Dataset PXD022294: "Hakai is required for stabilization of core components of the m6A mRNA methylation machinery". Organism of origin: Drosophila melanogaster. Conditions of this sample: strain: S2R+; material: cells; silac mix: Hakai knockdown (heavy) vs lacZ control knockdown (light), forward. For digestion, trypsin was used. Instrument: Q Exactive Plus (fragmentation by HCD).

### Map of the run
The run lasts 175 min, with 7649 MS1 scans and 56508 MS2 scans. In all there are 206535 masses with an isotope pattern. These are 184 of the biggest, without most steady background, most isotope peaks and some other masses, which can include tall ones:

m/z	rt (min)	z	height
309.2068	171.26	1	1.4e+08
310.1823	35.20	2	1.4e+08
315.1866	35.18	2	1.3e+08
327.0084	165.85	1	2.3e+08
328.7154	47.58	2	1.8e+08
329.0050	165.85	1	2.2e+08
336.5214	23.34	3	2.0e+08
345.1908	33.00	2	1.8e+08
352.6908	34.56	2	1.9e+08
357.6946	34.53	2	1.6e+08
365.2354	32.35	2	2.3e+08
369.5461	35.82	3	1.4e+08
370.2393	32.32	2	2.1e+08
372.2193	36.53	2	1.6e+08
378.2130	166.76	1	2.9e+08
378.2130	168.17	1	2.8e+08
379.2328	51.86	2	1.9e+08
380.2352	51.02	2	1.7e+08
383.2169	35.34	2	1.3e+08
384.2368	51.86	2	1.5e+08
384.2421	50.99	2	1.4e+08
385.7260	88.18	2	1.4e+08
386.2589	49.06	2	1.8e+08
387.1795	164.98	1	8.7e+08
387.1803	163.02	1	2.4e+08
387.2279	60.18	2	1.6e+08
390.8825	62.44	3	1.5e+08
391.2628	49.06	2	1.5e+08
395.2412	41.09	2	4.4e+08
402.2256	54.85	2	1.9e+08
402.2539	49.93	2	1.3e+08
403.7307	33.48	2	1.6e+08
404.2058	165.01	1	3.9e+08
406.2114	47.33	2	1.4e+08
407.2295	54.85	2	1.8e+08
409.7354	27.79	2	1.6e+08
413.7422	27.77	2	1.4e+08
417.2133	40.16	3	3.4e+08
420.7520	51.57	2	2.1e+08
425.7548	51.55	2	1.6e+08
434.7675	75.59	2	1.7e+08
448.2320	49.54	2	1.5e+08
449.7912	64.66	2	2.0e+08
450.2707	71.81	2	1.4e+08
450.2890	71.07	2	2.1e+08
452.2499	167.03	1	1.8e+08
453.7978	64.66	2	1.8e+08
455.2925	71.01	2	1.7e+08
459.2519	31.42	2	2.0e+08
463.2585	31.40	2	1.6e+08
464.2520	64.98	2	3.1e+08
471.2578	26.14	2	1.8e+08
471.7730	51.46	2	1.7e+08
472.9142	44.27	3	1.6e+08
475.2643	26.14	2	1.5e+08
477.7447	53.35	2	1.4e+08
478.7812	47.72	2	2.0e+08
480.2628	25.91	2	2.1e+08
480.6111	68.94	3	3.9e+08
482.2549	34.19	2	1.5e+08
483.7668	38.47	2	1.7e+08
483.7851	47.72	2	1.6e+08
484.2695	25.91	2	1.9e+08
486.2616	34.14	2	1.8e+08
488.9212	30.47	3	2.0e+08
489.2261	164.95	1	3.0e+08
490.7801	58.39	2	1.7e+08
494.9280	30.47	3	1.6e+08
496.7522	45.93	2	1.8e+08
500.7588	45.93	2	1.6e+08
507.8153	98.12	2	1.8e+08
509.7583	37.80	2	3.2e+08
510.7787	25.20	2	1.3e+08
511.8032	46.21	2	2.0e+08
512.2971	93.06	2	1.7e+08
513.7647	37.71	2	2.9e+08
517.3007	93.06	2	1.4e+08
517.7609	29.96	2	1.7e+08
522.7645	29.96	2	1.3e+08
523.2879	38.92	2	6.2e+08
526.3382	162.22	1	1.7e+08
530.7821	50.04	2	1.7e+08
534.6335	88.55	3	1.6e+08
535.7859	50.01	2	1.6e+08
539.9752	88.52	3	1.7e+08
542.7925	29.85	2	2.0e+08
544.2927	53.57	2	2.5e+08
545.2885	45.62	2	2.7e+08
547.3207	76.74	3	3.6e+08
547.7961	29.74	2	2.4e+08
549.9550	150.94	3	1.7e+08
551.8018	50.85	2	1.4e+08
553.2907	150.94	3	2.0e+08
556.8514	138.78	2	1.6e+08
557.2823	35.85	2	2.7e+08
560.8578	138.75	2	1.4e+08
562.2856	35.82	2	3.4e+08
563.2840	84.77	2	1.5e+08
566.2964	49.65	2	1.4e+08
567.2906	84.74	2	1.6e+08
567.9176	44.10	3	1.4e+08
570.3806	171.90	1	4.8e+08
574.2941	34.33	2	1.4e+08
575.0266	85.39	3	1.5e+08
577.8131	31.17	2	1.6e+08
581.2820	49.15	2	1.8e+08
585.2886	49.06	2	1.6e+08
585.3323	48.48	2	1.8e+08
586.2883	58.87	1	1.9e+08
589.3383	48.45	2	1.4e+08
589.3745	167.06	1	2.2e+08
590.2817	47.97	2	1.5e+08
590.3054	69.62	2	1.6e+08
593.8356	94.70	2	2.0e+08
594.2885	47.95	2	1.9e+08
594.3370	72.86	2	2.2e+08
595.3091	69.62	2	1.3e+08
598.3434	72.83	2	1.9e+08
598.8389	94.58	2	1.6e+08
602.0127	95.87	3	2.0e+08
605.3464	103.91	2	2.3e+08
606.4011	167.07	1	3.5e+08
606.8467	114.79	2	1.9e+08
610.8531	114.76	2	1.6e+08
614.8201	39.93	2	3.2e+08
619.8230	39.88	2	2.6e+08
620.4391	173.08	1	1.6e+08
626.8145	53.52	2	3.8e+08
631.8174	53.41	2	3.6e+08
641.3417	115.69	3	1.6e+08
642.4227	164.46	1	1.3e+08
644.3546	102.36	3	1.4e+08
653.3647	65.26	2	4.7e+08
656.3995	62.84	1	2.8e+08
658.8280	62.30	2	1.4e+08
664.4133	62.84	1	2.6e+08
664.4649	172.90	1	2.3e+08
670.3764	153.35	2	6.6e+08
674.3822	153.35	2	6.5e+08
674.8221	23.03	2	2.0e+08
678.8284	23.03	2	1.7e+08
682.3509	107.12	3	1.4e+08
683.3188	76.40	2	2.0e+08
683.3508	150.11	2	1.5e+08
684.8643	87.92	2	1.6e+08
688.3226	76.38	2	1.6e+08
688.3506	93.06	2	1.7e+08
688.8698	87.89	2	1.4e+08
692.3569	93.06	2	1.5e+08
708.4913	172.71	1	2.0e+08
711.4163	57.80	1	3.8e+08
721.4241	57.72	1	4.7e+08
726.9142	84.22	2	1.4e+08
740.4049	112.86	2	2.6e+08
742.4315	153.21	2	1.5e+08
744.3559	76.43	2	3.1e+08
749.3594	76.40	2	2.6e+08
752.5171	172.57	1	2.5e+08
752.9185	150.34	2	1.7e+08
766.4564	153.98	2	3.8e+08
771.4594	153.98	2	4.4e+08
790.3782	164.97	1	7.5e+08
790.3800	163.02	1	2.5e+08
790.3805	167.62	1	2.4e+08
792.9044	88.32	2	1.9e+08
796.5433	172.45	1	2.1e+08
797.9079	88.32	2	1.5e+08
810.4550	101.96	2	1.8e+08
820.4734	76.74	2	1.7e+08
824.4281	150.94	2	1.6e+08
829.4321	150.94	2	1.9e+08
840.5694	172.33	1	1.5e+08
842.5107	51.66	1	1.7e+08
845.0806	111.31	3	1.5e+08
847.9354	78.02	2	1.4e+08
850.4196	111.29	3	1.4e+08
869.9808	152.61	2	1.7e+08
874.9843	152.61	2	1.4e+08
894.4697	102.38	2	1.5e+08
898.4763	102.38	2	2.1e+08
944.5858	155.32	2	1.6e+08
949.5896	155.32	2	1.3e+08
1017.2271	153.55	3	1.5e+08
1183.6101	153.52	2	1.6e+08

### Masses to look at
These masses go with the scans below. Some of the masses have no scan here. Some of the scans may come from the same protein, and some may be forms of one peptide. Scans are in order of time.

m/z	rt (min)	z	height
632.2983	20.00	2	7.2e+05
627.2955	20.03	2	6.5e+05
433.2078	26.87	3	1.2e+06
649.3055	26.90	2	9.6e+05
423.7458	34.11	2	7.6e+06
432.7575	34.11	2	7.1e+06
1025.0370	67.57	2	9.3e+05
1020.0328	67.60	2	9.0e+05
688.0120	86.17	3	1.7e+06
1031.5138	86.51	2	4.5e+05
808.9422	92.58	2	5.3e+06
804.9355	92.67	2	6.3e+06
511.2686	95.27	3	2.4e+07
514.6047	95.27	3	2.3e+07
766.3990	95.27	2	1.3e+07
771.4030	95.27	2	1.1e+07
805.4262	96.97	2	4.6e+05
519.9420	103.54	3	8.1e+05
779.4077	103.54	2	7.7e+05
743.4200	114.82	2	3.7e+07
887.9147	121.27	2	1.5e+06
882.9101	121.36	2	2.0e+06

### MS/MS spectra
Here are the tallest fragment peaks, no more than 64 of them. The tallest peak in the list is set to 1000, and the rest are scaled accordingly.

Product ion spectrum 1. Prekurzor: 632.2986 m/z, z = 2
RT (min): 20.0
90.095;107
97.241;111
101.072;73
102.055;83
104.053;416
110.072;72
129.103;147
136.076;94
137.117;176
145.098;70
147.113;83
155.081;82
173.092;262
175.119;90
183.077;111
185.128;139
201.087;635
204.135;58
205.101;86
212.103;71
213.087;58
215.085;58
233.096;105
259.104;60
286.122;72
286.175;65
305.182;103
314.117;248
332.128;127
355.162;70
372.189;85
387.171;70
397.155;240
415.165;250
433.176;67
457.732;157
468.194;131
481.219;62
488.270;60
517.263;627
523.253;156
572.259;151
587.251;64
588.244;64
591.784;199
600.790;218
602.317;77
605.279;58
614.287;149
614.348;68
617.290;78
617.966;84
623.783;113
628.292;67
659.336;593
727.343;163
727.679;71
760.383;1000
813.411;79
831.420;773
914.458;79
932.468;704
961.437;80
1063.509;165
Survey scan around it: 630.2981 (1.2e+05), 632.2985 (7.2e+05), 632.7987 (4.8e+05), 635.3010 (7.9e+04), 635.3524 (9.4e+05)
ID: EAMTATGNTTTR(+10)
Probability: 0.99
From: GH15213p (Dmel\CG12065, Q8MRM6)
Fragment assignments:
y1 185.128
y2 286.175
y4 488.270
y5 602.317
y6 659.336
y7 760.383
y8 831.420
y9 932.468
y10 1063.509
b2 201.087
b3 332.128
b4 433.176
y8-H2O 813.411
y9-H2O 914.458
y9-H2O(2+) 457.732
y10-H2O(2+) 523.253
b2-H2O 183.077
b3-H2O 314.117
b4-H2O 415.165
b6-H2O 587.251
a1 102.055
a2 173.092
prec-NH3(2+) 623.783
internal MT-CO 205.101
internal MT-H2O 215.085
internal MT 233.096
M immonium 104.053

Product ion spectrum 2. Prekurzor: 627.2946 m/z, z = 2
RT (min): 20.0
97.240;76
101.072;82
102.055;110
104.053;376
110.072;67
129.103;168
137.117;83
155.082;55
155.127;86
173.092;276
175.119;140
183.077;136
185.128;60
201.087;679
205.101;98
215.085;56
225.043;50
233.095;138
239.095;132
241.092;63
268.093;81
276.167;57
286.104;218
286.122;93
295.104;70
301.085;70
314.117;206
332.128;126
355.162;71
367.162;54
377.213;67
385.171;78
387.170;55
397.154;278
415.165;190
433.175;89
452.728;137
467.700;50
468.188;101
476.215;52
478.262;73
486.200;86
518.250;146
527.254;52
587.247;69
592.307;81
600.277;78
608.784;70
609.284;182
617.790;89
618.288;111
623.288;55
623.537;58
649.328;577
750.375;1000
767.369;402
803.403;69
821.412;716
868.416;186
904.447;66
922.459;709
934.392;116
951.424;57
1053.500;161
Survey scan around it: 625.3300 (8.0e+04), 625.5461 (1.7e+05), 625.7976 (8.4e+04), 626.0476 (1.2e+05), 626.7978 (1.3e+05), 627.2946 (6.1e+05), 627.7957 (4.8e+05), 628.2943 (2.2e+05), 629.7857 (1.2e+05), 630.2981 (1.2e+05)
Against scan 1, the neutral mass is about 10.01 Da lighter. The peaks in common include that scan's b2, b3 and b4. Shifted by that mass: scan 1's y1 to 175.119, y2 to 276.167, y4 to 478.262, y5 to 592.307, y6 to 649.328.
ID: EAMTATGNTTTR
Probability: 0.99
From: GH15213p (Dmel\CG12065, Q8MRM6)
Fragment assignments:
y1 175.119
y2 276.167
y3 377.213
y4 478.262
y5 592.307
y6 649.328
y7 750.375
y8 821.412
y9 922.459
y10 1053.500
y10(2+) 527.254
b2 201.087
b3 332.128
b4 433.175
y8-H2O 803.403
y9-H2O 904.447
y9-H2O(2+) 452.728
y10-H2O(2+) 518.250
b2-H2O 183.077
b3-H2O 314.117
b4-H2O 415.165
b5-H2O 486.200
b6-H2O 587.247
a1 102.055
a2 173.092
prec-H2O(2+) 618.288
internal MT-CO 205.101
internal MT-H2O 215.085
internal MT 233.095
M immonium 104.053

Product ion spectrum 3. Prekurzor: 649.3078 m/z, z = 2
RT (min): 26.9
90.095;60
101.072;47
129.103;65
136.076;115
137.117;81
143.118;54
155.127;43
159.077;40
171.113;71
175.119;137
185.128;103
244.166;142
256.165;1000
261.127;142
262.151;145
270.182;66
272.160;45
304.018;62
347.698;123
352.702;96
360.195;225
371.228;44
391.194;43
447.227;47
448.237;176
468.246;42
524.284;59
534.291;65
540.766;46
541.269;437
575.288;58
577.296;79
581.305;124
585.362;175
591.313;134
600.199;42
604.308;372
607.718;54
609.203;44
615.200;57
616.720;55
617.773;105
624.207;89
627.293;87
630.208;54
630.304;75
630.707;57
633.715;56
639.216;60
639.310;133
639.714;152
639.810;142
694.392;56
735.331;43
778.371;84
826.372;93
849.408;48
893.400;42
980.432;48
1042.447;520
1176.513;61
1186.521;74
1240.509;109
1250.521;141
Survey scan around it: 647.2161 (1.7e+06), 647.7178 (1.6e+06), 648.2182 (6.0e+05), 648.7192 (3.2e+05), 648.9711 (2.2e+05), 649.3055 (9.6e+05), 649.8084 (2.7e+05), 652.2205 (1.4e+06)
ID: TDADFNR(+10)PDAR(+10)
Probability: 0.98
From: GH15213p (Dmel\CG12065, Q8MRM6)
Fragment assignments:
y1 185.128
y2 256.165
y4 468.246
y7(2+) 448.237
y9(2+) 541.269
b9 1042.447

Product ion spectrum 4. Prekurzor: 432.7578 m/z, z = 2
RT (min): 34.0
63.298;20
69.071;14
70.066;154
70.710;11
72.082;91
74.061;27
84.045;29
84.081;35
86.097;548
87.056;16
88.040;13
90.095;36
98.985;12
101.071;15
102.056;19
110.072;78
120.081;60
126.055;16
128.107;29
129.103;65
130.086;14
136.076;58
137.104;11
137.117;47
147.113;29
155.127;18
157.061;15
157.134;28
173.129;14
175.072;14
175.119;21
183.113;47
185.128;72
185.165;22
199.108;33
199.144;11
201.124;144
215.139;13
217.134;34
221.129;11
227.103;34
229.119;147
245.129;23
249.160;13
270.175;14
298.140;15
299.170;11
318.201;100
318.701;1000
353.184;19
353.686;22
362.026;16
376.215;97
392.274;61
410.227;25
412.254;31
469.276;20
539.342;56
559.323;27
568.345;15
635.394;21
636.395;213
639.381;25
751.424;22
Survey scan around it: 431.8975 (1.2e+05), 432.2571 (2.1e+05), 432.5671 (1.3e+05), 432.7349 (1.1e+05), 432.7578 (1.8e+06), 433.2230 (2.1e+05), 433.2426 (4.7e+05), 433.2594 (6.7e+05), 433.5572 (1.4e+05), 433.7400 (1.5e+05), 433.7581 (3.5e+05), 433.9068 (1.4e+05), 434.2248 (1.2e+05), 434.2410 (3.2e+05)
ID: IDPFAK(+8)R(+10)
Probability: 0.98
From: Widerborst, isoform H (wdb, A0A6F7R657)
Fragment assignments:
y1 185.128
y3 392.274
y4 539.342
y4(2+) 270.175
y5 636.395
y5(2+) 318.701
y6 751.424
y6(2+) 376.215
b2 229.119
a2 201.124
internal PF-CO 217.134
internal PF 245.129
P immonium 70.066
L/I immonium 86.097
D immonium 88.040
F immonium 120.081

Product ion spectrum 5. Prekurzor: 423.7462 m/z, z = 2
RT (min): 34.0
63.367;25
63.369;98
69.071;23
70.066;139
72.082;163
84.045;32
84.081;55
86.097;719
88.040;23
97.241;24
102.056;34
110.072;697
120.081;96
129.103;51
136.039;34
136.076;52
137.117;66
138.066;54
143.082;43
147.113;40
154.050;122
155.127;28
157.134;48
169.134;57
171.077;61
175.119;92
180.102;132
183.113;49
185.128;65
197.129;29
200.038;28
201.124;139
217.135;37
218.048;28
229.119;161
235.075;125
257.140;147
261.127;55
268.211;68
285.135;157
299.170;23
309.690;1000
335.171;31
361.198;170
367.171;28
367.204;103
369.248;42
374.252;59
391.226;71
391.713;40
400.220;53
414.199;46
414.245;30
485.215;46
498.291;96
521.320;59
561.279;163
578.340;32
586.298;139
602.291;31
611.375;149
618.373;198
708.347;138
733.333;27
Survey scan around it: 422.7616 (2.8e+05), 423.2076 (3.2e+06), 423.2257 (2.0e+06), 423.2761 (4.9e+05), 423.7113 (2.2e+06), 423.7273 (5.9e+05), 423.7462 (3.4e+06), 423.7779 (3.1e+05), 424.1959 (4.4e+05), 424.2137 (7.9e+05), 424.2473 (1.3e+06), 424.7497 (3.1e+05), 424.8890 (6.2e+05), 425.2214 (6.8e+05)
Against scan 4, the neutral mass is about 18.02 Da lighter. Recurring here: that scan's b2. Moved by the same mass, divided by the ion's charge: that scan's y3 to 374.252, y4 to 521.320, y5 to 618.373, y5(2+) to 309.690, y6(2+) to 367.204.
ID: IDPFAKR
Probability: 0.70
From: Widerborst, isoform H (wdb, A0A6F7R657), if the peptide is right
Fragment assignments:
y1 175.119
y3 374.252
y4 521.320
y5 618.373
y5(2+) 309.690
y6(2+) 367.204
b2 229.119
a2 201.124
P immonium 70.066
K-NH3 immonium 84.081
L/I immonium 86.097
D immonium 88.040
F immonium 120.081

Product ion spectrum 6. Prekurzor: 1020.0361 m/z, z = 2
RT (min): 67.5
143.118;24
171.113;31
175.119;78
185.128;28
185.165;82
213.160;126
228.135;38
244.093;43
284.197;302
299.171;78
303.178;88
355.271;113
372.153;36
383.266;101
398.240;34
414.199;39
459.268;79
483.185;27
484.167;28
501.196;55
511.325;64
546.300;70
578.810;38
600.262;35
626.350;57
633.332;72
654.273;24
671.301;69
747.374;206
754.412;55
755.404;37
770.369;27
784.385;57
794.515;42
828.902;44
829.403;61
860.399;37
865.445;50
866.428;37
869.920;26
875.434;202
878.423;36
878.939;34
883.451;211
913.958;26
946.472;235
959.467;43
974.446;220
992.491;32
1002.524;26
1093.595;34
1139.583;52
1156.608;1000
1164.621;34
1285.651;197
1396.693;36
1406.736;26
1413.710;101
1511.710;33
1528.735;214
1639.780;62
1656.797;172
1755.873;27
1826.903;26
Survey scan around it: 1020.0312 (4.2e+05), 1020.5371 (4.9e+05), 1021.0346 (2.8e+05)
ID: IVAVQDQEPLAQNSSGVQR
Probability: 0.99
From: GH15213p (Dmel\CG12065, Q8MRM6)
Fragment assignments:
y1 175.119
y2 303.178
y4 459.268
y5 546.300
y6 633.332
y7 747.374
y8 875.434
y9 946.472
y11 1156.608
y11(2+) 578.810
y12 1285.651
y13 1413.710
y14 1528.735
y15 1656.797
y15(2+) 828.902
y16 1755.873
y17 1826.903
y17(2+) 913.958
b2 213.160
b3 284.197
b4 383.266
b5 511.325
b6 626.350
b7 754.412
b8 883.451
b10 1093.595
b11 1164.621
b13 1406.736
y11-NH3 1139.583
y13-NH3 1396.693
y14-NH3 1511.710
y15-NH3 1639.780
y16-NH3(2+) 869.920
b8-H2O 865.445
b8-NH3 866.428
a2 185.165
a4 355.271
internal VA-CO 143.118
internal VA 171.113
internal LA 185.128
internal VQ 228.135
internal QD 244.093
internal AVQ 299.171
internal QDQ 372.153
internal VAVQ 398.240
internal AVQD 414.199
internal QDQE 501.196
y15(2+) iso1 829.403

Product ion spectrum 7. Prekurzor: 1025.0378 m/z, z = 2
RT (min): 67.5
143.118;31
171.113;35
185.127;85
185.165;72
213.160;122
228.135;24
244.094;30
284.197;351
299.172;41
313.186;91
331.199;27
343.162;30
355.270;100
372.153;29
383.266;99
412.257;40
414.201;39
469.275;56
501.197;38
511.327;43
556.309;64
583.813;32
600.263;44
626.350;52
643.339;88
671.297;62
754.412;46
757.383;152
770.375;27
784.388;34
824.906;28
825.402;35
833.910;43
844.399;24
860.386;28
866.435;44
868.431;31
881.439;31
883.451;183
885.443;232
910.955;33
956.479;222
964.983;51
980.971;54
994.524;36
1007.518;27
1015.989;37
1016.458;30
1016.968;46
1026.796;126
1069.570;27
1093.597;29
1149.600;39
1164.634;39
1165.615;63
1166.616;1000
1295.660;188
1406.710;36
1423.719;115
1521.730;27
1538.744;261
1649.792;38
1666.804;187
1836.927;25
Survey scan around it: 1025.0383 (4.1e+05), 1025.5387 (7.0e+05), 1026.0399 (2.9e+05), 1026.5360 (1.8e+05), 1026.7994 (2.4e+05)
Compared with scan 6, the neutral mass is about 10.00 Da heavier. Recurring here: scan 6's b3, b4, b5, b6, b7, b8, b10 and b11. Moved by the same mass: scan 6's y1 to 185.127, y2 to 313.186, y4 to 469.275, y5 to 556.309, y6 to 643.339.
ID: IVAVQDQEPLAQNSSGVQR(+10)
Probability: 0.99
From: GH15213p (Dmel\CG12065, Q8MRM6)
Fragment assignments:
y1 185.127
y2 313.186
y3 412.257
y4 469.275
y5 556.309
y6 643.339
y7 757.383
y8 885.443
y9 956.479
y10 1069.570
y11 1166.616
y11(2+) 583.813
y12 1295.660
y13 1423.719
y14 1538.744
y15 1666.804
y15(2+) 833.910
y17 1836.927
b2 213.160
b3 284.197
b4 383.266
b5 511.327
b6 626.350
b7 754.412
b8 883.451
b10 1093.597
b11 1164.634
y11-NH3 1149.600
y14-NH3 1521.730
y15-NH3 1649.792
y15-H2O(2+) 824.906
b8-NH3 866.435
a2 185.165
a4 355.270
internal VA-CO 143.118
internal VA 171.113
internal VQ 228.135
internal QD 244.094
internal AVQ 299.172
internal VQD 343.162
internal QDQ 372.153
internal AVQD 414.201
internal QDQE 501.197
y15-H2O(2+) iso1 825.402

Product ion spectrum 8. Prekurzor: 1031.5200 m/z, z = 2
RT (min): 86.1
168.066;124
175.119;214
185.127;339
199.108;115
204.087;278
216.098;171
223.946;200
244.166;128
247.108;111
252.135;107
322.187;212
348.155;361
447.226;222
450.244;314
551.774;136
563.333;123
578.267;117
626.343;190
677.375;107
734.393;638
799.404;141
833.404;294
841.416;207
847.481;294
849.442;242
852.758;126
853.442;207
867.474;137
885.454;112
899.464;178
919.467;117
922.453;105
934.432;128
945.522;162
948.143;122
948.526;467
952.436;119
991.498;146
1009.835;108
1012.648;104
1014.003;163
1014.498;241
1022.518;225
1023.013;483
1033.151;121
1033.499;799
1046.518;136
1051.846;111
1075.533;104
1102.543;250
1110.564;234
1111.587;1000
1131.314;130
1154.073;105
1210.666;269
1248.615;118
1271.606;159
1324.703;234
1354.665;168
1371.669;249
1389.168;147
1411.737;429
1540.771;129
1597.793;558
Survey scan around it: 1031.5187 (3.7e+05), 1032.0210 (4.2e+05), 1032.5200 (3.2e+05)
ID: YTTVGESNVYTLGNIGAHR(+10)
Probability: 0.99
From: GH15213p (Dmel\CG12065, Q8MRM6)
Fragment assignments:
y1 185.127
y2 322.187
y4 450.244
y5 563.333
y6 677.375
y7 734.393
y8 847.481
y9 948.526
y10 1111.587
y11 1210.666
y12 1324.703
y13 1411.737
y14 1540.771
y15 1597.793
y15(2+) 799.404
y17(2+) 899.464
b2-H2O 247.108
b3-H2O 348.155
b4-H2O 447.226
b9-NH3 934.432
prec-H2O(2+) 1022.518
prec-NH3(2+) 1023.013

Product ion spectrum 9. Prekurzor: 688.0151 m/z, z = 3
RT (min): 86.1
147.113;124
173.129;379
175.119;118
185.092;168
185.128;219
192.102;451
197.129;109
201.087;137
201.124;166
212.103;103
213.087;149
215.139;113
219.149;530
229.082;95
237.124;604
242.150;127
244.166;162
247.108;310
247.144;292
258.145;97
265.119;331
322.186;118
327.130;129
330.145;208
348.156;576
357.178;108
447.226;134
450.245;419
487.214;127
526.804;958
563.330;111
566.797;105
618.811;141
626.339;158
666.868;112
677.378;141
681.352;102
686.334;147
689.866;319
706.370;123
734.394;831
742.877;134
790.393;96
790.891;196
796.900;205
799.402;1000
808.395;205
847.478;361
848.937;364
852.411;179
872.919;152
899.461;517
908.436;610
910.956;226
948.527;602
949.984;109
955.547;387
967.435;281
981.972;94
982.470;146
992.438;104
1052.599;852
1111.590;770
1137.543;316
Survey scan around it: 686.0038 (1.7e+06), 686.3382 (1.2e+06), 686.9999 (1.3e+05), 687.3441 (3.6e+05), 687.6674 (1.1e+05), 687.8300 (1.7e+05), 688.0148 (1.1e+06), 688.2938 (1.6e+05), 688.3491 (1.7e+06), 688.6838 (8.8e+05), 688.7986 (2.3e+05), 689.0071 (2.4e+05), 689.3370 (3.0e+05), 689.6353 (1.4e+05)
The same neutral mass as scan 8, at another charge and at about the same time. Shared peaks include scan 8's y5, y6, y7, y8, y9, y10, y15(2+) and y17(2+).
ID: YTTVGESNVYTLGNIGAHR(+10)
Probability: 0.99
From: GH15213p (Dmel\CG12065, Q8MRM6)
Fragment assignments:
y1 185.128
y2 322.186
y4 450.245
y5 563.330
y6 677.378
y7 734.394
y8 847.478
y9 948.527
y10 1111.590
y13(2+) 706.370
y15(2+) 799.402
y16(2+) 848.937
y17(2+) 899.461
y18(2+) 949.984
b2 265.119
y15-H2O(2+) 790.393
y15-NH3(2+) 790.891
b2-H2O 247.108
b3-H2O 348.156
b4-H2O 447.226
a2 237.124
internal TV-CO 173.129
internal TL-H2O 197.129
internal TV 201.124
internal TL 215.139
internal IGA 242.150
internal TVG 258.145

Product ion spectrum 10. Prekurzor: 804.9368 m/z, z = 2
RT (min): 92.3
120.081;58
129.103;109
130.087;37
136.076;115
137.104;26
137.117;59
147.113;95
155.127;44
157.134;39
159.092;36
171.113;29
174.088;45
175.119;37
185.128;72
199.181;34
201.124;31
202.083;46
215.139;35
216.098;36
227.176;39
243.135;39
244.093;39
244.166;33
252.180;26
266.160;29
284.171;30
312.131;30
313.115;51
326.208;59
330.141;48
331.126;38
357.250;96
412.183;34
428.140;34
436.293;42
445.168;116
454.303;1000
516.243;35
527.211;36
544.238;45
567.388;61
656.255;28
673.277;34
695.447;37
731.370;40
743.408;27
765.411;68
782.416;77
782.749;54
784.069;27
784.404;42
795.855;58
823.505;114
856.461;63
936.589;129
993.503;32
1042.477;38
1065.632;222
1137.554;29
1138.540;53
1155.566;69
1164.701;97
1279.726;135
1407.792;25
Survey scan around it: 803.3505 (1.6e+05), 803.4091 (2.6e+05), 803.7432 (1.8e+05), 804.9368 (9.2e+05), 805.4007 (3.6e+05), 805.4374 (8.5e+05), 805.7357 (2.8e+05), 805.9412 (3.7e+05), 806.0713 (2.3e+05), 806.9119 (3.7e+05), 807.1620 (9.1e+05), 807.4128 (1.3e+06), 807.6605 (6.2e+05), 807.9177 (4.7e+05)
ID: NSQDVELQQLPPLK
Probability: 0.99
From: Widerborst, isoform H (wdb, A0A6F7R657)
Fragment assignments:
y1 147.113
y3 357.250
y4 454.303
y5 567.388
y6 695.447
y7 823.505
y8 936.589
y9 1065.632
y10 1164.701
y11 1279.726
y12 1407.792
b2 202.083
b3 330.141
b4 445.168
b5 544.238
b6 673.277
b9 1042.477
b10 1155.566
y1-H2O 129.103
y1-NH3 130.087
y4-H2O 436.293
b3-H2O 312.131
b3-NH3 313.115
b4-NH3 428.140
b5-NH3 527.211
b6-NH3 656.255
b10-H2O 1137.554
b10-NH3 1138.540
a2 174.088
a5 516.243
internal EL-CO 215.139
internal SQ 216.098
internal EL 243.135
internal QD 244.093
internal SQD 331.126

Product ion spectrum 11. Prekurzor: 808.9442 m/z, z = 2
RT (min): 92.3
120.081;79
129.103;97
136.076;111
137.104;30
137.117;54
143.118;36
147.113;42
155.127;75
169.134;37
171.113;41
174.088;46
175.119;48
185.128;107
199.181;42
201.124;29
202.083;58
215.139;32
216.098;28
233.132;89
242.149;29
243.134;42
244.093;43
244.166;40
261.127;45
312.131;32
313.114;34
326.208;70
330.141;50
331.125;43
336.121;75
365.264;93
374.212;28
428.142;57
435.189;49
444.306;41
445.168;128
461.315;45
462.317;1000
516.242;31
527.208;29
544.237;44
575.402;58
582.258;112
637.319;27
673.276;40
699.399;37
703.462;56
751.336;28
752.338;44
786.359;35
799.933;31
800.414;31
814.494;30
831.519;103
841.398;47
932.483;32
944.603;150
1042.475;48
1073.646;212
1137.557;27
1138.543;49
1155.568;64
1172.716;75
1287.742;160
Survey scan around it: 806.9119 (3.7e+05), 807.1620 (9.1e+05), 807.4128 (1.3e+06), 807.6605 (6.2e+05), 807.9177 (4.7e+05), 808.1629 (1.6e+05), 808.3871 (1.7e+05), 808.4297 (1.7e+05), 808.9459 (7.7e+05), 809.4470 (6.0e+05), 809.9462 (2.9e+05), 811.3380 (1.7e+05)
Relative to scan 10, the neutral mass is about 8.01 Da heavier. Shared peaks include scan 10's b2, b3, b4, b5, b6, b9 and b10. Shifted by that mass: scan 10's y1 to 155.127, y3 to 365.264, y4 to 462.317, y5 to 575.402, y6 to 703.462.
ID: NSQDVELQQLPPLK(+8)
Probability: 0.99
From: Widerborst, isoform H (wdb, A0A6F7R657)
Fragment assignments:
y1 155.127
y3 365.264
y4 462.317
y5 575.402
y6 703.462
y7 831.519
y8 944.603
y9 1073.646
y10 1172.716
y11 1287.742
b2 202.083
b3 330.141
b4 445.168
b5 544.237
b6 673.276
b7 786.359
b9 1042.475
b10 1155.568
y1-H2O 137.117
y4-H2O 444.306
y7-NH3 814.494
y12-H2O(2+) 699.399
b3-H2O 312.131
b3-NH3 313.114
b4-NH3 428.142
b5-NH3 527.208
b10-H2O 1137.557
b10-NH3 1138.543
a2 174.088
a5 516.242
prec-H2O(2+) 799.933
internal EL-CO 215.139
internal SQ 216.098
internal LQ 242.149
internal EL 243.134
internal QD 244.093
internal SQD 331.125

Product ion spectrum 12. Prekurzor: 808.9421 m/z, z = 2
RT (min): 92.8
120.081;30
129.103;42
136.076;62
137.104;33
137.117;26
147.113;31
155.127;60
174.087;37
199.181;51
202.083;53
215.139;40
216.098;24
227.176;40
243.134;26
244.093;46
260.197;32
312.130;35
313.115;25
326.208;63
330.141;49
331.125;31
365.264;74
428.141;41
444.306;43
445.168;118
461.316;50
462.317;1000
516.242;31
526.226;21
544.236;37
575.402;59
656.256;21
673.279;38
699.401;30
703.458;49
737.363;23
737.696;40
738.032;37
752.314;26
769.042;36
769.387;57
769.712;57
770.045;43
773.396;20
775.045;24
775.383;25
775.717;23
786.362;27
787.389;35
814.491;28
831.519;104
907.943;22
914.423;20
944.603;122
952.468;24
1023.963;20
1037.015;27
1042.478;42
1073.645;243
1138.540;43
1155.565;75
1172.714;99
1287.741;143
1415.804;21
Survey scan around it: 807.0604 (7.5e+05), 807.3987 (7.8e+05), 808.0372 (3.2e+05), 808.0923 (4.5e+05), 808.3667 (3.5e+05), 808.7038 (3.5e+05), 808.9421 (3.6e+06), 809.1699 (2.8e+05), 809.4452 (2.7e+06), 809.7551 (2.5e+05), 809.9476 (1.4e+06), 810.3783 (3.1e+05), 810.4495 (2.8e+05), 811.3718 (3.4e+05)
The same precursor as scan 11 and at about the same time. Recurring here: scan 11's y4, y5, y6, y7, y8, y9, y10 and y11.
ID: NSQDVELQQLPPLK(+8)
Probability: 0.99
From: Widerborst, isoform H (wdb, A0A6F7R657)
Fragment assignments:
y1 155.127
y3 365.264
y4 462.317
y5 575.402
y6 703.458
y7 831.519
y8 944.603
y9 1073.645
y10 1172.714
y11 1287.741
y12 1415.804
b2 202.083
b3 330.141
b4 445.168
b5 544.236
b6 673.279
b7 786.362
b8 914.423
b9 1042.478
b10 1155.565
y1-H2O 137.117
y4-H2O 444.306
y7-NH3 814.491
y12-H2O(2+) 699.401
b3-H2O 312.130
b3-NH3 313.115
b4-NH3 428.141
b5-H2O 526.226
b6-NH3 656.256
b10-NH3 1138.540
a2 174.087
a5 516.242
internal EL-CO 215.139
internal SQ 216.098
internal EL 243.134
internal QD 244.093
internal SQD 331.125

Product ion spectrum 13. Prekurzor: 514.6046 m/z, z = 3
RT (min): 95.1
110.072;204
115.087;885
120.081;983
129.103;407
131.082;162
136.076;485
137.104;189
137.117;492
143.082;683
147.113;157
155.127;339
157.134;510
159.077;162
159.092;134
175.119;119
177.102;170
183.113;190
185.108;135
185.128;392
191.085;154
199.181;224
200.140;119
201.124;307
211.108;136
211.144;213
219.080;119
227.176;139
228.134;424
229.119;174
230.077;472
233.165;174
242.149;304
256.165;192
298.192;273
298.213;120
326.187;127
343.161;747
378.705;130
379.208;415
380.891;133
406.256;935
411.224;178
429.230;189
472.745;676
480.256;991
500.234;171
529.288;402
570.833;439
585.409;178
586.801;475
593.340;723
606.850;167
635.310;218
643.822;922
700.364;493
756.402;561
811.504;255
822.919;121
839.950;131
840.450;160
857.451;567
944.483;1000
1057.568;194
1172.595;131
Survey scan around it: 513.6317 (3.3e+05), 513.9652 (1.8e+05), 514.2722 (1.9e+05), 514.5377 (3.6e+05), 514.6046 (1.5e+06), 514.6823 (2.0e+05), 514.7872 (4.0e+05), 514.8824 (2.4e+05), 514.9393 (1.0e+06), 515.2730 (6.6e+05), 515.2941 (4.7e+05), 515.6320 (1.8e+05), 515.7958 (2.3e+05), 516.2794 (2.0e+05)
ID: AALNDLSTYITHGR(+10)
Probability: 0.99
From: Widerborst, isoform H (wdb, A0A6F7R657)
Fragment assignments:
y1 185.128
y2 242.149
y3 379.208
y4 480.256
y5 593.340
y6 756.402
y6(2+) 378.705
y7 857.451
y7(2+) 429.230
y8 944.483
y8(2+) 472.745
y9 1057.568
y9(2+) 529.288
y10 1172.595
y10(2+) 586.801
y11(2+) 643.822
y12(2+) 700.364
b2 143.082
b3 256.165
y11-NH3(2+) 635.310
a2 115.087
internal LS-H2O 183.113
internal LN-CO 200.140
internal LS 201.124
internal LN 228.134
internal DL 229.119
internal ND 230.077
internal LND 343.161
H immonium 110.072
Y immonium 136.076

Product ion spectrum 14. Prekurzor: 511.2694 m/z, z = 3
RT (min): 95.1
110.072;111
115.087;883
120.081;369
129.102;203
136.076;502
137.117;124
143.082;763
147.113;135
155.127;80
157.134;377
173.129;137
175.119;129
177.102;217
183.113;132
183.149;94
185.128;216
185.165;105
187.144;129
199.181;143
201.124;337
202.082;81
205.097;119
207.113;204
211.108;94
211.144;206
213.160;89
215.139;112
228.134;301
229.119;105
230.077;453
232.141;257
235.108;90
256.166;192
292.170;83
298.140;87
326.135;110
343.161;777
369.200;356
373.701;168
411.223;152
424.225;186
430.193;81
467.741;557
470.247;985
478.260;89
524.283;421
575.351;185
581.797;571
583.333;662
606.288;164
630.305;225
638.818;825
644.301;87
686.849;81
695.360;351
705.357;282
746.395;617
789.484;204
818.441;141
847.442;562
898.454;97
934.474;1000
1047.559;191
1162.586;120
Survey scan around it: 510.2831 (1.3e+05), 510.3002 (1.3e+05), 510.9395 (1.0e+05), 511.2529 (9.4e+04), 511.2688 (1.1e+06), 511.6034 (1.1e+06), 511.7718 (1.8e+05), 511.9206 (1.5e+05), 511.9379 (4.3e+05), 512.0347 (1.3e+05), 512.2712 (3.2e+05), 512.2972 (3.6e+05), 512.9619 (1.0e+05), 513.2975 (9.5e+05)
Compared with scan 13, the neutral mass is about 10.01 Da lighter. Recurring here: scan 13's b2 and b3. Moved by the same mass: scan 13's y1 to 175.119, y2 to 232.141, y3 to 369.200, y4 to 470.247, y5 to 583.333.
ID: AALNDLSTYITHGR
Probability: 0.99
From: Widerborst, isoform H (wdb, A0A6F7R657)
Fragment assignments:
y1 175.119
y2 232.141
y3 369.200
y4 470.247
y5 583.333
y5(2+) 292.170
y6 746.395
y6(2+) 373.701
y7 847.442
y7(2+) 424.225
y8 934.474
y8(2+) 467.741
y9 1047.559
y9(2+) 524.283
y10 1162.586
y10(2+) 581.797
y11(2+) 638.818
y12(2+) 695.360
b2 143.082
b3 256.166
y11-NH3(2+) 630.305
y12-NH3(2+) 686.849
a2 115.087
internal AL-CO 157.134
internal LS-CO 173.129
internal LS-H2O 183.113
internal AL 185.128
internal IT-CO 187.144
internal LS 201.124
internal ND-CO 202.082
internal IT 215.139
internal LN 228.134
internal DL 229.119
internal ND 230.077
internal LND 343.161
internal NDLS 430.193
H immonium 110.072
Y immonium 136.076

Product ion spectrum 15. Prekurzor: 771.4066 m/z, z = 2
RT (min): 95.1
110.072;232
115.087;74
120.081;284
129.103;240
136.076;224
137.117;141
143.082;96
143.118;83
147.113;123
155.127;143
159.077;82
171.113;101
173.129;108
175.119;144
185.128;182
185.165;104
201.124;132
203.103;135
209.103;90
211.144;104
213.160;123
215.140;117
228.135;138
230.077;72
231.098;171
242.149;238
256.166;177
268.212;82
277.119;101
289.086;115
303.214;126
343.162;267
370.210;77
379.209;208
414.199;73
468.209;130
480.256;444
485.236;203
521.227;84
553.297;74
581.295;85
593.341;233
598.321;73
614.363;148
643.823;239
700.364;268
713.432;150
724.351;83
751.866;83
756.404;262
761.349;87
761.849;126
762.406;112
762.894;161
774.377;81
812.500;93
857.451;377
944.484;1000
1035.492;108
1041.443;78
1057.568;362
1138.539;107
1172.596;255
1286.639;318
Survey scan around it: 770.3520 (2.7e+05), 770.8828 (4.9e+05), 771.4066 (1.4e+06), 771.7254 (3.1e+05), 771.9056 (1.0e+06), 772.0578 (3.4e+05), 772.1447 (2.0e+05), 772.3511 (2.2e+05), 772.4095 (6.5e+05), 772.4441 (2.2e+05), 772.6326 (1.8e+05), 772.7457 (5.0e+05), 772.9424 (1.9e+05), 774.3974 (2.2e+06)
The same neutral mass as scan 13, at another charge and at about the same time. Recurring here: that scan's y5, y6, y7, y8, y9, y10, y11(2+) and y12(2+).
ID: AALNDLSTYITHGR(+10)
Probability: 0.99
From: Widerborst, isoform H (wdb, A0A6F7R657)
Fragment assignments:
y1 185.128
y2 242.149
y3 379.209
y4 480.256
y5 593.341
y6 756.404
y7 857.451
y8 944.484
y9 1057.568
y10 1172.596
y11 1286.639
y11(2+) 643.823
y12(2+) 700.364
b2 143.082
b3 256.166
b4 370.210
b5 485.236
b6 598.321
b5-NH3 468.209
b6-NH3 581.295
a2 115.087
prec-NH3(2+) 762.894
internal LS-CO 173.129
internal LS 201.124
internal IT 215.140
internal LN 228.135
internal ND 230.077
internal LND 343.162
internal ALND 414.199
H immonium 110.072
Y immonium 136.076

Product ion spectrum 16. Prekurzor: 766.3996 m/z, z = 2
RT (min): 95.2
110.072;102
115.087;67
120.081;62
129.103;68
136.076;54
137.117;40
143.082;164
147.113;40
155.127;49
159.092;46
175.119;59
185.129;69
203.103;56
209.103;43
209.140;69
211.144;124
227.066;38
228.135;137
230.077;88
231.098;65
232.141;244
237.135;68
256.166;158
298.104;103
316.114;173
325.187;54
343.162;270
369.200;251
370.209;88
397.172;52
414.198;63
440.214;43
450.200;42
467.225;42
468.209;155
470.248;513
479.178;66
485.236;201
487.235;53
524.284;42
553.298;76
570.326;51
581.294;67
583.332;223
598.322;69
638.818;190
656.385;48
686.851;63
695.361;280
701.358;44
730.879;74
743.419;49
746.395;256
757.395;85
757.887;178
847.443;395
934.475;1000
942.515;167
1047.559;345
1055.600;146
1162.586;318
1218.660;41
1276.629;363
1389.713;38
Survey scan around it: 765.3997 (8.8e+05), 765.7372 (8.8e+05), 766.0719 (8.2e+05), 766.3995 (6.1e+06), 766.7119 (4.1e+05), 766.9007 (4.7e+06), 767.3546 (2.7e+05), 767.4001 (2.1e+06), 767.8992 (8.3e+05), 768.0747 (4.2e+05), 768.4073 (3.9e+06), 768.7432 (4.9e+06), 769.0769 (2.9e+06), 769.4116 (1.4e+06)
Same neutral mass as scan 14, in a different charge state and at about the same time. Recurring here: scan 14's y6, y7, y8, y9, y9(2+), y10, y11(2+) and y12(2+).
ID: AALNDLSTYITHGR
Probability: 0.99
From: Widerborst, isoform H (wdb, A0A6F7R657)
Fragment assignments:
y1 175.119
y2 232.141
y3 369.200
y4 470.248
y5 583.332
y6 746.395
y7 847.443
y8 934.475
y9 1047.559
y9(2+) 524.284
y10 1162.586
y11 1276.629
y11(2+) 638.818
y12 1389.713
y12(2+) 695.361
y13(2+) 730.879
b2 143.082
b3 256.166
b4 370.209
b5 485.236
b6 598.322
y12-NH3(2+) 686.851
b5-H2O 467.225
b5-NH3 468.209
b6-NH3 581.294
a2 115.087
a6 570.326
prec-H2O(2+) 757.395
prec-NH3(2+) 757.887
internal AL 185.129
internal LN 228.135
internal ND 230.077
internal LND 343.162
internal ALND 414.198
H immonium 110.072
Y immonium 136.076

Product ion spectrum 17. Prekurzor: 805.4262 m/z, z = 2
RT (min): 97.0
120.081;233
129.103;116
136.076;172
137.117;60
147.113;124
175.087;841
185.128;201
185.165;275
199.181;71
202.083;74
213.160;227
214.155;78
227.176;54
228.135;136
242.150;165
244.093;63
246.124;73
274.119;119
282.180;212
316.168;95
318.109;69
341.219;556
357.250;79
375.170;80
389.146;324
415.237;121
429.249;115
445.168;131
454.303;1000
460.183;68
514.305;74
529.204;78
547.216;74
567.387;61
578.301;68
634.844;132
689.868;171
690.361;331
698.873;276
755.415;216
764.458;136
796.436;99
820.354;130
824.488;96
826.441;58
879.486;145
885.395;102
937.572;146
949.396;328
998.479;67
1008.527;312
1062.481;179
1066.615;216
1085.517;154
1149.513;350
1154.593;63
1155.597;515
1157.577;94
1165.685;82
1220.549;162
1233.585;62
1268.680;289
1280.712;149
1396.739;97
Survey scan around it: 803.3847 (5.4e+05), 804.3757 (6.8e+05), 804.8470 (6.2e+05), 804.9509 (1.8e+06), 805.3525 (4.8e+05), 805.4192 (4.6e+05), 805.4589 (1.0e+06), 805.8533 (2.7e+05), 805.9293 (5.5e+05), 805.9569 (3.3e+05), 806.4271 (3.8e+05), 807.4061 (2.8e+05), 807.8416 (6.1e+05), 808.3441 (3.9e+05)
Compared with scan 10, this peptide measures about 0.98 Da heavier. Shared peaks include that scan's b2, b4, y1, y3, y4 and y5. Shifted by that mass: scan 10's y7 to 824.488, y8 to 937.572, y9 to 1066.615, y10 to 1165.685, y11 to 1280.712.
ID: NSQDVELQ(deam)QLPPLK
Probability: 0.50
Alternative assignments: NSQDVELQQ(deam)LPPLK, 0.45
From: Widerborst, isoform H (wdb, A0A6F7R657)
Fragment assignments (top candidate):
y1 147.113
y3 357.250
y4 454.303
y5 567.387
y7 824.488
y8 937.572
y9 1066.615
y10 1165.685
y11 1280.712
b2 202.083
b4 445.168
y1-H2O 129.103

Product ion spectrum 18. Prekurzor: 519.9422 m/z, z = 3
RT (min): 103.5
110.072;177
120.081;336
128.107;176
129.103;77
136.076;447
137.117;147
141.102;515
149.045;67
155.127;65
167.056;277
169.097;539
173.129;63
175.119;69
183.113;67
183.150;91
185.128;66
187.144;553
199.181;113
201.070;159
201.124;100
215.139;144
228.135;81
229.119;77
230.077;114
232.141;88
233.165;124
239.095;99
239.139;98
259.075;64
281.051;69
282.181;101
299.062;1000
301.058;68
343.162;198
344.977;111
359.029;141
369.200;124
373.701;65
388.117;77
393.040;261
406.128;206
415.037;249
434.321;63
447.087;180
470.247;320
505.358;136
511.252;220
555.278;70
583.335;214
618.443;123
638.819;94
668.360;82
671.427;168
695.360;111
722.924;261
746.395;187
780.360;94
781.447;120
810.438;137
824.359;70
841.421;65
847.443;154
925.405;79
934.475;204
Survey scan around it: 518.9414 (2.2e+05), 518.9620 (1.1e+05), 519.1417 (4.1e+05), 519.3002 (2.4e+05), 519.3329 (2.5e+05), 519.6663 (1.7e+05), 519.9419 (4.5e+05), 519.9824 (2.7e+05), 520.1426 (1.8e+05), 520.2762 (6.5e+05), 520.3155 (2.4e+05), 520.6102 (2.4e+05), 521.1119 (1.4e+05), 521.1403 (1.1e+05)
Against scan 14, this peptide measures about 26.02 Da heavier. The peaks in common include scan 14's y4, y5, y6, y6(2+), y7, y8, y11(2+) and y12(2+). Moved by the same mass: that scan's b2 to 169.097, b3 to 282.181.
ID: (+26)-AALNDLSTYITHGR
Probability: 0.85
From: Widerborst, isoform H (wdb, A0A6F7R657)
Fragment assignments:
y1 175.119
y2 232.141
y3 369.200
y4 470.247
y5 583.335
y6 746.395
y6(2+) 373.701
y7 847.443
y8 934.475
y11(2+) 638.819
y12(2+) 695.360
b2 169.097
b3 282.181
b5 511.252
a2 141.102
internal LND 343.162
H immonium 110.072
Y immonium 136.076

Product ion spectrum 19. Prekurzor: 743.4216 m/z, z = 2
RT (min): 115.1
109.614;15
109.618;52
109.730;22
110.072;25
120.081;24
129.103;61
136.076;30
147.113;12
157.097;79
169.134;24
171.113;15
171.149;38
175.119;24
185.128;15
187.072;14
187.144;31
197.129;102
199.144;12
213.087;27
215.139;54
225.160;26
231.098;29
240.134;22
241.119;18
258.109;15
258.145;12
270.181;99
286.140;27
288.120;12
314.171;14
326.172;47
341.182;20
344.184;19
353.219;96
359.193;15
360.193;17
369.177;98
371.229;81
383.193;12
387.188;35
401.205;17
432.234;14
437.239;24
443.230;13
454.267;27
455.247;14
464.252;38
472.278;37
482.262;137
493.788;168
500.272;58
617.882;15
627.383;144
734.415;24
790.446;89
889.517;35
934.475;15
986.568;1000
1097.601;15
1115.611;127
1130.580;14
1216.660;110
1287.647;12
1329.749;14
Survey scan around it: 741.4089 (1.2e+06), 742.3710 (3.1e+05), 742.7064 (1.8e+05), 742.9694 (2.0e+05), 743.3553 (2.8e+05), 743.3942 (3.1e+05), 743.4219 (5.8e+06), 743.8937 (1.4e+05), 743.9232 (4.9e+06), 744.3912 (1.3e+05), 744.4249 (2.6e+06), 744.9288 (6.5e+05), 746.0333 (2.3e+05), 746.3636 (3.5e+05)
ID: GVLTEPVYPEIIR
Probability: 0.99
From: Widerborst, isoform H (wdb, A0A6F7R657)
Fragment assignments:
y1 175.119
y5 627.383
y6 790.446
y7 889.517
y8 986.568
y8(2+) 493.788
y9 1115.611
y10 1216.660
y11 1329.749
b2 157.097
b3 270.181
b4 371.229
b5 500.272
y9-H2O 1097.601
b4-H2O 353.219
b5-H2O 482.262
a2 129.103
a5 472.278
prec-H2O(2+) 734.415
internal PV-CO 169.134
internal LT-CO 187.144
internal PV 197.129
internal TE-H2O 213.087
internal LT 215.139
internal TE 231.098
internal EPV 326.172
internal LTE 344.184
internal PVY 360.193
Y immonium 136.076

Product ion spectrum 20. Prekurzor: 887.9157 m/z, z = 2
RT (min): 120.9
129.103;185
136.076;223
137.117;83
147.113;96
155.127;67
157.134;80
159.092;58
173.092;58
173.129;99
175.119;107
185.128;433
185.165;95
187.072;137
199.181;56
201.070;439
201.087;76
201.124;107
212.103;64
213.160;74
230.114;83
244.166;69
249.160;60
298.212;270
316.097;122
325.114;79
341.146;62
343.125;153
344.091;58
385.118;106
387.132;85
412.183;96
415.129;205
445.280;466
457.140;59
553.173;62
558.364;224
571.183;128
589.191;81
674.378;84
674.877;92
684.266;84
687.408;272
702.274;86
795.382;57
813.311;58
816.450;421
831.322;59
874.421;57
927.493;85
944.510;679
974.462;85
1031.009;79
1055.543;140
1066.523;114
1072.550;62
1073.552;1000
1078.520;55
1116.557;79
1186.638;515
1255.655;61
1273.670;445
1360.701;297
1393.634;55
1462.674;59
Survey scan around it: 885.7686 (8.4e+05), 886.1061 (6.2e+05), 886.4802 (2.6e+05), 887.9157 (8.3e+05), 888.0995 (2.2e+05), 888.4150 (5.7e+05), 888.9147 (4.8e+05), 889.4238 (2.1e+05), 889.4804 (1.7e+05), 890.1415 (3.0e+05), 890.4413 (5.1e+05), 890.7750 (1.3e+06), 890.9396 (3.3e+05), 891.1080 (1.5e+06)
ID: ADC(nem)SSLEQEELFIR(+10)
Probability: 0.99
From: Widerborst, isoform H (wdb, A0A6F7R657)
Fragment assignments:
y1 185.128
y2 298.212
y3 445.280
y4 558.364
y5 687.408
y6 816.450
y7 944.510
y8 1073.552
y9 1186.638
y10 1273.670
y11 1360.701
b2 187.072
b3 415.129
b5 589.191
b6 702.274
b7 831.322
y8-H2O 1055.543
y10-H2O 1255.655
b5-H2O 571.183
b6-H2O 684.266
b7-H2O 813.311
a3 387.132
internal SL-CO 173.129
internal SL 201.124
internal C(nem)S 316.097
internal DC(nem) 344.091

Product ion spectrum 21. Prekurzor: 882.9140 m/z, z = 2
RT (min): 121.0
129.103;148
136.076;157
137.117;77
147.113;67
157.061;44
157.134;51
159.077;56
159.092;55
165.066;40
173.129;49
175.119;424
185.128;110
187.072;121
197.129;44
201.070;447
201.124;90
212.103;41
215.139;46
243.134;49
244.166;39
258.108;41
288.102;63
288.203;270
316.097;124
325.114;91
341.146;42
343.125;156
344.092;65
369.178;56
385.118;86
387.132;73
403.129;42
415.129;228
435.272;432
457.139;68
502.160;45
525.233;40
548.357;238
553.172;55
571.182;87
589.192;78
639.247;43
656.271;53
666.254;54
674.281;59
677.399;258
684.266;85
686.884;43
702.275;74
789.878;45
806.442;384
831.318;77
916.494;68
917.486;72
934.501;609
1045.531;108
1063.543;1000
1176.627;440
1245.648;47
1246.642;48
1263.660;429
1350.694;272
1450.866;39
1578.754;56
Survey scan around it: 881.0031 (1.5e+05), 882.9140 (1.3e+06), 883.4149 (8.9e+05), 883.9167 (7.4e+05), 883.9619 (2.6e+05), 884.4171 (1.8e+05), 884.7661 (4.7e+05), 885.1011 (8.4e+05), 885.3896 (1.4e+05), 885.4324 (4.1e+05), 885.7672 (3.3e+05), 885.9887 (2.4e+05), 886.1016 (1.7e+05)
Compared with scan 20, this peptide measures about 10.00 Da lighter. Recurring here: scan 20's b2, b3, b5, b6 and b7. Moved by the same mass: scan 20's y1 to 175.119, y2 to 288.203, y3 to 435.272, y4 to 548.357, y5 to 677.399.
ID: ADC(nem)SSLEQEELFIR
Probability: 0.99
From: Widerborst, isoform H (wdb, A0A6F7R657)
Fragment assignments:
y1 175.119
y2 288.203
y3 435.272
y4 548.357
y5 677.399
y6 806.442
y7 934.501
y8 1063.543
y9 1176.627
y10 1263.660
y11 1350.694
y12 1578.754
y12(2+) 789.878
b2 187.072
b3 415.129
b4 502.160
b5 589.192
b6 702.275
b7 831.318
y7-H2O 916.494
y8-H2O 1045.531
y10-H2O 1245.648
y10-NH3 1246.642
b5-H2O 571.182
b6-H2O 684.266
a2 159.077
a3 387.132
a6 674.281
internal SL-CO 173.129
internal SL 201.124
internal LE-CO 215.139
internal LE 243.134
internal EQ 258.108
internal C(nem)S-CO 288.102
internal C(nem)S 316.097
internal DC(nem) 344.092
internal C(nem)SS-H2O 385.118
internal C(nem)SS 403.129

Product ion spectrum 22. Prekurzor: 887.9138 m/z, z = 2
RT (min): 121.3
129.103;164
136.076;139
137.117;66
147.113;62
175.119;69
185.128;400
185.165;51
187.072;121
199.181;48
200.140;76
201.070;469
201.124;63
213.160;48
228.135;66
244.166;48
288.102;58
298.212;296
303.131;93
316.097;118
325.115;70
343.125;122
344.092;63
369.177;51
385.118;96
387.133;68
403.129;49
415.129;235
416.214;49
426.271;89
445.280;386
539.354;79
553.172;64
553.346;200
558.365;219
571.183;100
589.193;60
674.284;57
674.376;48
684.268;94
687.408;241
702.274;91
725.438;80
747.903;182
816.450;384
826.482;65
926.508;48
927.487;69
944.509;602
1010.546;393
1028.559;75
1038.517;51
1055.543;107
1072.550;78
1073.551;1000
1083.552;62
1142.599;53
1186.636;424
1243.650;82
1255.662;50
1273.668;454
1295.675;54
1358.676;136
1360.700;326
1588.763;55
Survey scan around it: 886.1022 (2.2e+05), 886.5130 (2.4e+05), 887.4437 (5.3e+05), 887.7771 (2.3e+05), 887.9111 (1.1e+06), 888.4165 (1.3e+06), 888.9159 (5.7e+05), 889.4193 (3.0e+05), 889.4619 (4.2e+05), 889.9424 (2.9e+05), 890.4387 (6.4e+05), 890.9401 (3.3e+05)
Same precursor as scan 20 and at about the same time. Shared peaks include scan 20's y4, y5, y6, y7, y8, y9, y10 and y11.
ID: ADC(nem)SSLEQEELFIR(+10)
Probability: 0.99
From: Widerborst, isoform H (wdb, A0A6F7R657)
Fragment assignments:
y1 185.128
y2 298.212
y3 445.280
y4 558.365
y5 687.408
y6 816.450
y7 944.509
y8 1073.551
y9 1186.636
y10 1273.668
y11 1360.700
y12 1588.763
b2 187.072
b3 415.129
b5 589.193
b6 702.274
y7-NH3 927.487
y8-H2O 1055.543
y10-H2O 1255.662
b5-H2O 571.183
b6-H2O 684.268
a3 387.133
a6 674.284
internal SL 201.124
internal C(nem)S-CO 288.102
internal C(nem)S 316.097
internal DC(nem) 344.092
internal C(nem)SS-H2O 385.118
internal C(nem)SS 403.129

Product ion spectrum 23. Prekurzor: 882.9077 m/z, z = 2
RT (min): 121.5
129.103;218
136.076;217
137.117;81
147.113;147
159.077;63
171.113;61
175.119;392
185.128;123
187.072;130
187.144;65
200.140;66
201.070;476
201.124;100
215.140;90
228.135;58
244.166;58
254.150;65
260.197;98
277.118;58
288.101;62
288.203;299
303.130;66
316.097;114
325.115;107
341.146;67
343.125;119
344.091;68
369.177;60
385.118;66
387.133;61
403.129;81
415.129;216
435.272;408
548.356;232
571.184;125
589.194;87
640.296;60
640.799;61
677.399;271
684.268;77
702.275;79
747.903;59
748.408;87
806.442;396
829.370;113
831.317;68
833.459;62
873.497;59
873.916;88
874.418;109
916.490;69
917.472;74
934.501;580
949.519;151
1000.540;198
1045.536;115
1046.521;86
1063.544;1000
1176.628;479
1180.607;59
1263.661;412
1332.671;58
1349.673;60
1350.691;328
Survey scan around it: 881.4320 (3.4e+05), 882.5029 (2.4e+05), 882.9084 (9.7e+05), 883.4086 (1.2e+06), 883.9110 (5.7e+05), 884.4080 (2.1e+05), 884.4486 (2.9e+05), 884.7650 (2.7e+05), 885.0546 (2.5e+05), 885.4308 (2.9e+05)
The same precursor as scan 21 and at about the same time. Recurring here: that scan's y4, y5, y6, y7, y8, y9, y10 and y11.
ID: ADC(nem)SSLEQEELFIR
Probability: 0.99
From: Widerborst, isoform H (wdb, A0A6F7R657)
Fragment assignments:
y1 175.119
y2 288.203
y3 435.272
y4 548.356
y5 677.399
y6 806.442
y7 934.501
y8 1063.544
y9 1176.628
y10 1263.661
y11 1350.691
b2 187.072
b3 415.129
b5 589.194
b6 702.275
b7 831.317
y7-H2O 916.490
y7-NH3 917.472
y8-H2O 1045.536
y8-NH3 1046.521
y11-H2O 1332.671
b5-H2O 571.184
b6-H2O 684.268
a2 159.077
a3 387.133
internal SL 201.124
internal C(nem)S-CO 288.101
internal C(nem)S 316.097
internal DC(nem) 344.091
internal C(nem)SS-H2O 385.118
internal C(nem)SS 403.129

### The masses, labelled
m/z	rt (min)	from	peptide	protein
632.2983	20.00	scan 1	EAMTATGNTTTR(+10)	GH15213p (Q8MRM6)
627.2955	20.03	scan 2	EAMTATGNTTTR	GH15213p (Q8MRM6)
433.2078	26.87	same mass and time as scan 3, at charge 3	TDADFNR(+10)PDAR(+10)	GH15213p (Q8MRM6)
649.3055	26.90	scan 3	TDADFNR(+10)PDAR(+10)	GH15213p (Q8MRM6)
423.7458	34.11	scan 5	IDPFAKR (uncertain)	wdb, if the peptide is right
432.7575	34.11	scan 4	IDPFAK(+8)R(+10)	wdb
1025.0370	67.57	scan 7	IVAVQDQEPLAQNSSGVQR(+10)	GH15213p (Q8MRM6)
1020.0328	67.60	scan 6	IVAVQDQEPLAQNSSGVQR	GH15213p (Q8MRM6)
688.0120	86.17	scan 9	YTTVGESNVYTLGNIGAHR(+10)	GH15213p (Q8MRM6)
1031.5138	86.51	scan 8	YTTVGESNVYTLGNIGAHR(+10)	GH15213p (Q8MRM6)
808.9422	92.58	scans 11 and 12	NSQDVELQQLPPLK(+8)	wdb
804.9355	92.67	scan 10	NSQDVELQQLPPLK	wdb
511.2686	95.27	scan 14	AALNDLSTYITHGR	wdb
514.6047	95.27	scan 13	AALNDLSTYITHGR(+10)	wdb
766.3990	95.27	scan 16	AALNDLSTYITHGR	wdb
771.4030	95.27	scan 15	AALNDLSTYITHGR(+10)	wdb
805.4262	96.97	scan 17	NSQDVELQ(deam)QLPPLK (site uncertain)	wdb
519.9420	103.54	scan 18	(+26)-AALNDLSTYITHGR	wdb
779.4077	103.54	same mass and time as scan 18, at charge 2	(+26)-AALNDLSTYITHGR	wdb
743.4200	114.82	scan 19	GVLTEPVYPEIIR	wdb
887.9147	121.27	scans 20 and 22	ADC(nem)SSLEQEELFIR(+10)	wdb
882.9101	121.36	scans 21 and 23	ADC(nem)SSLEQEELFIR	wdb

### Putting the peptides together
- Scans 1, 2, 3, 6, 7, 8 and 9: 4 peptides of GH15213p (Dmel\CG12065, Q8MRM6). These scans cover residues 55-73, 356-374, 388-399 and 506-516 of its 641 residues.
- Scans 4, 10, 11, 12, 13, 14, 15, 16, 17, 18, 19, 20, 21, 22 and 23: 5 peptides of Widerborst, isoform H (wdb, A0A6F7R657). These scans cover residues 195-201, 218-245 and 271-297 of its 709 residues. Scan 5 may belong here too.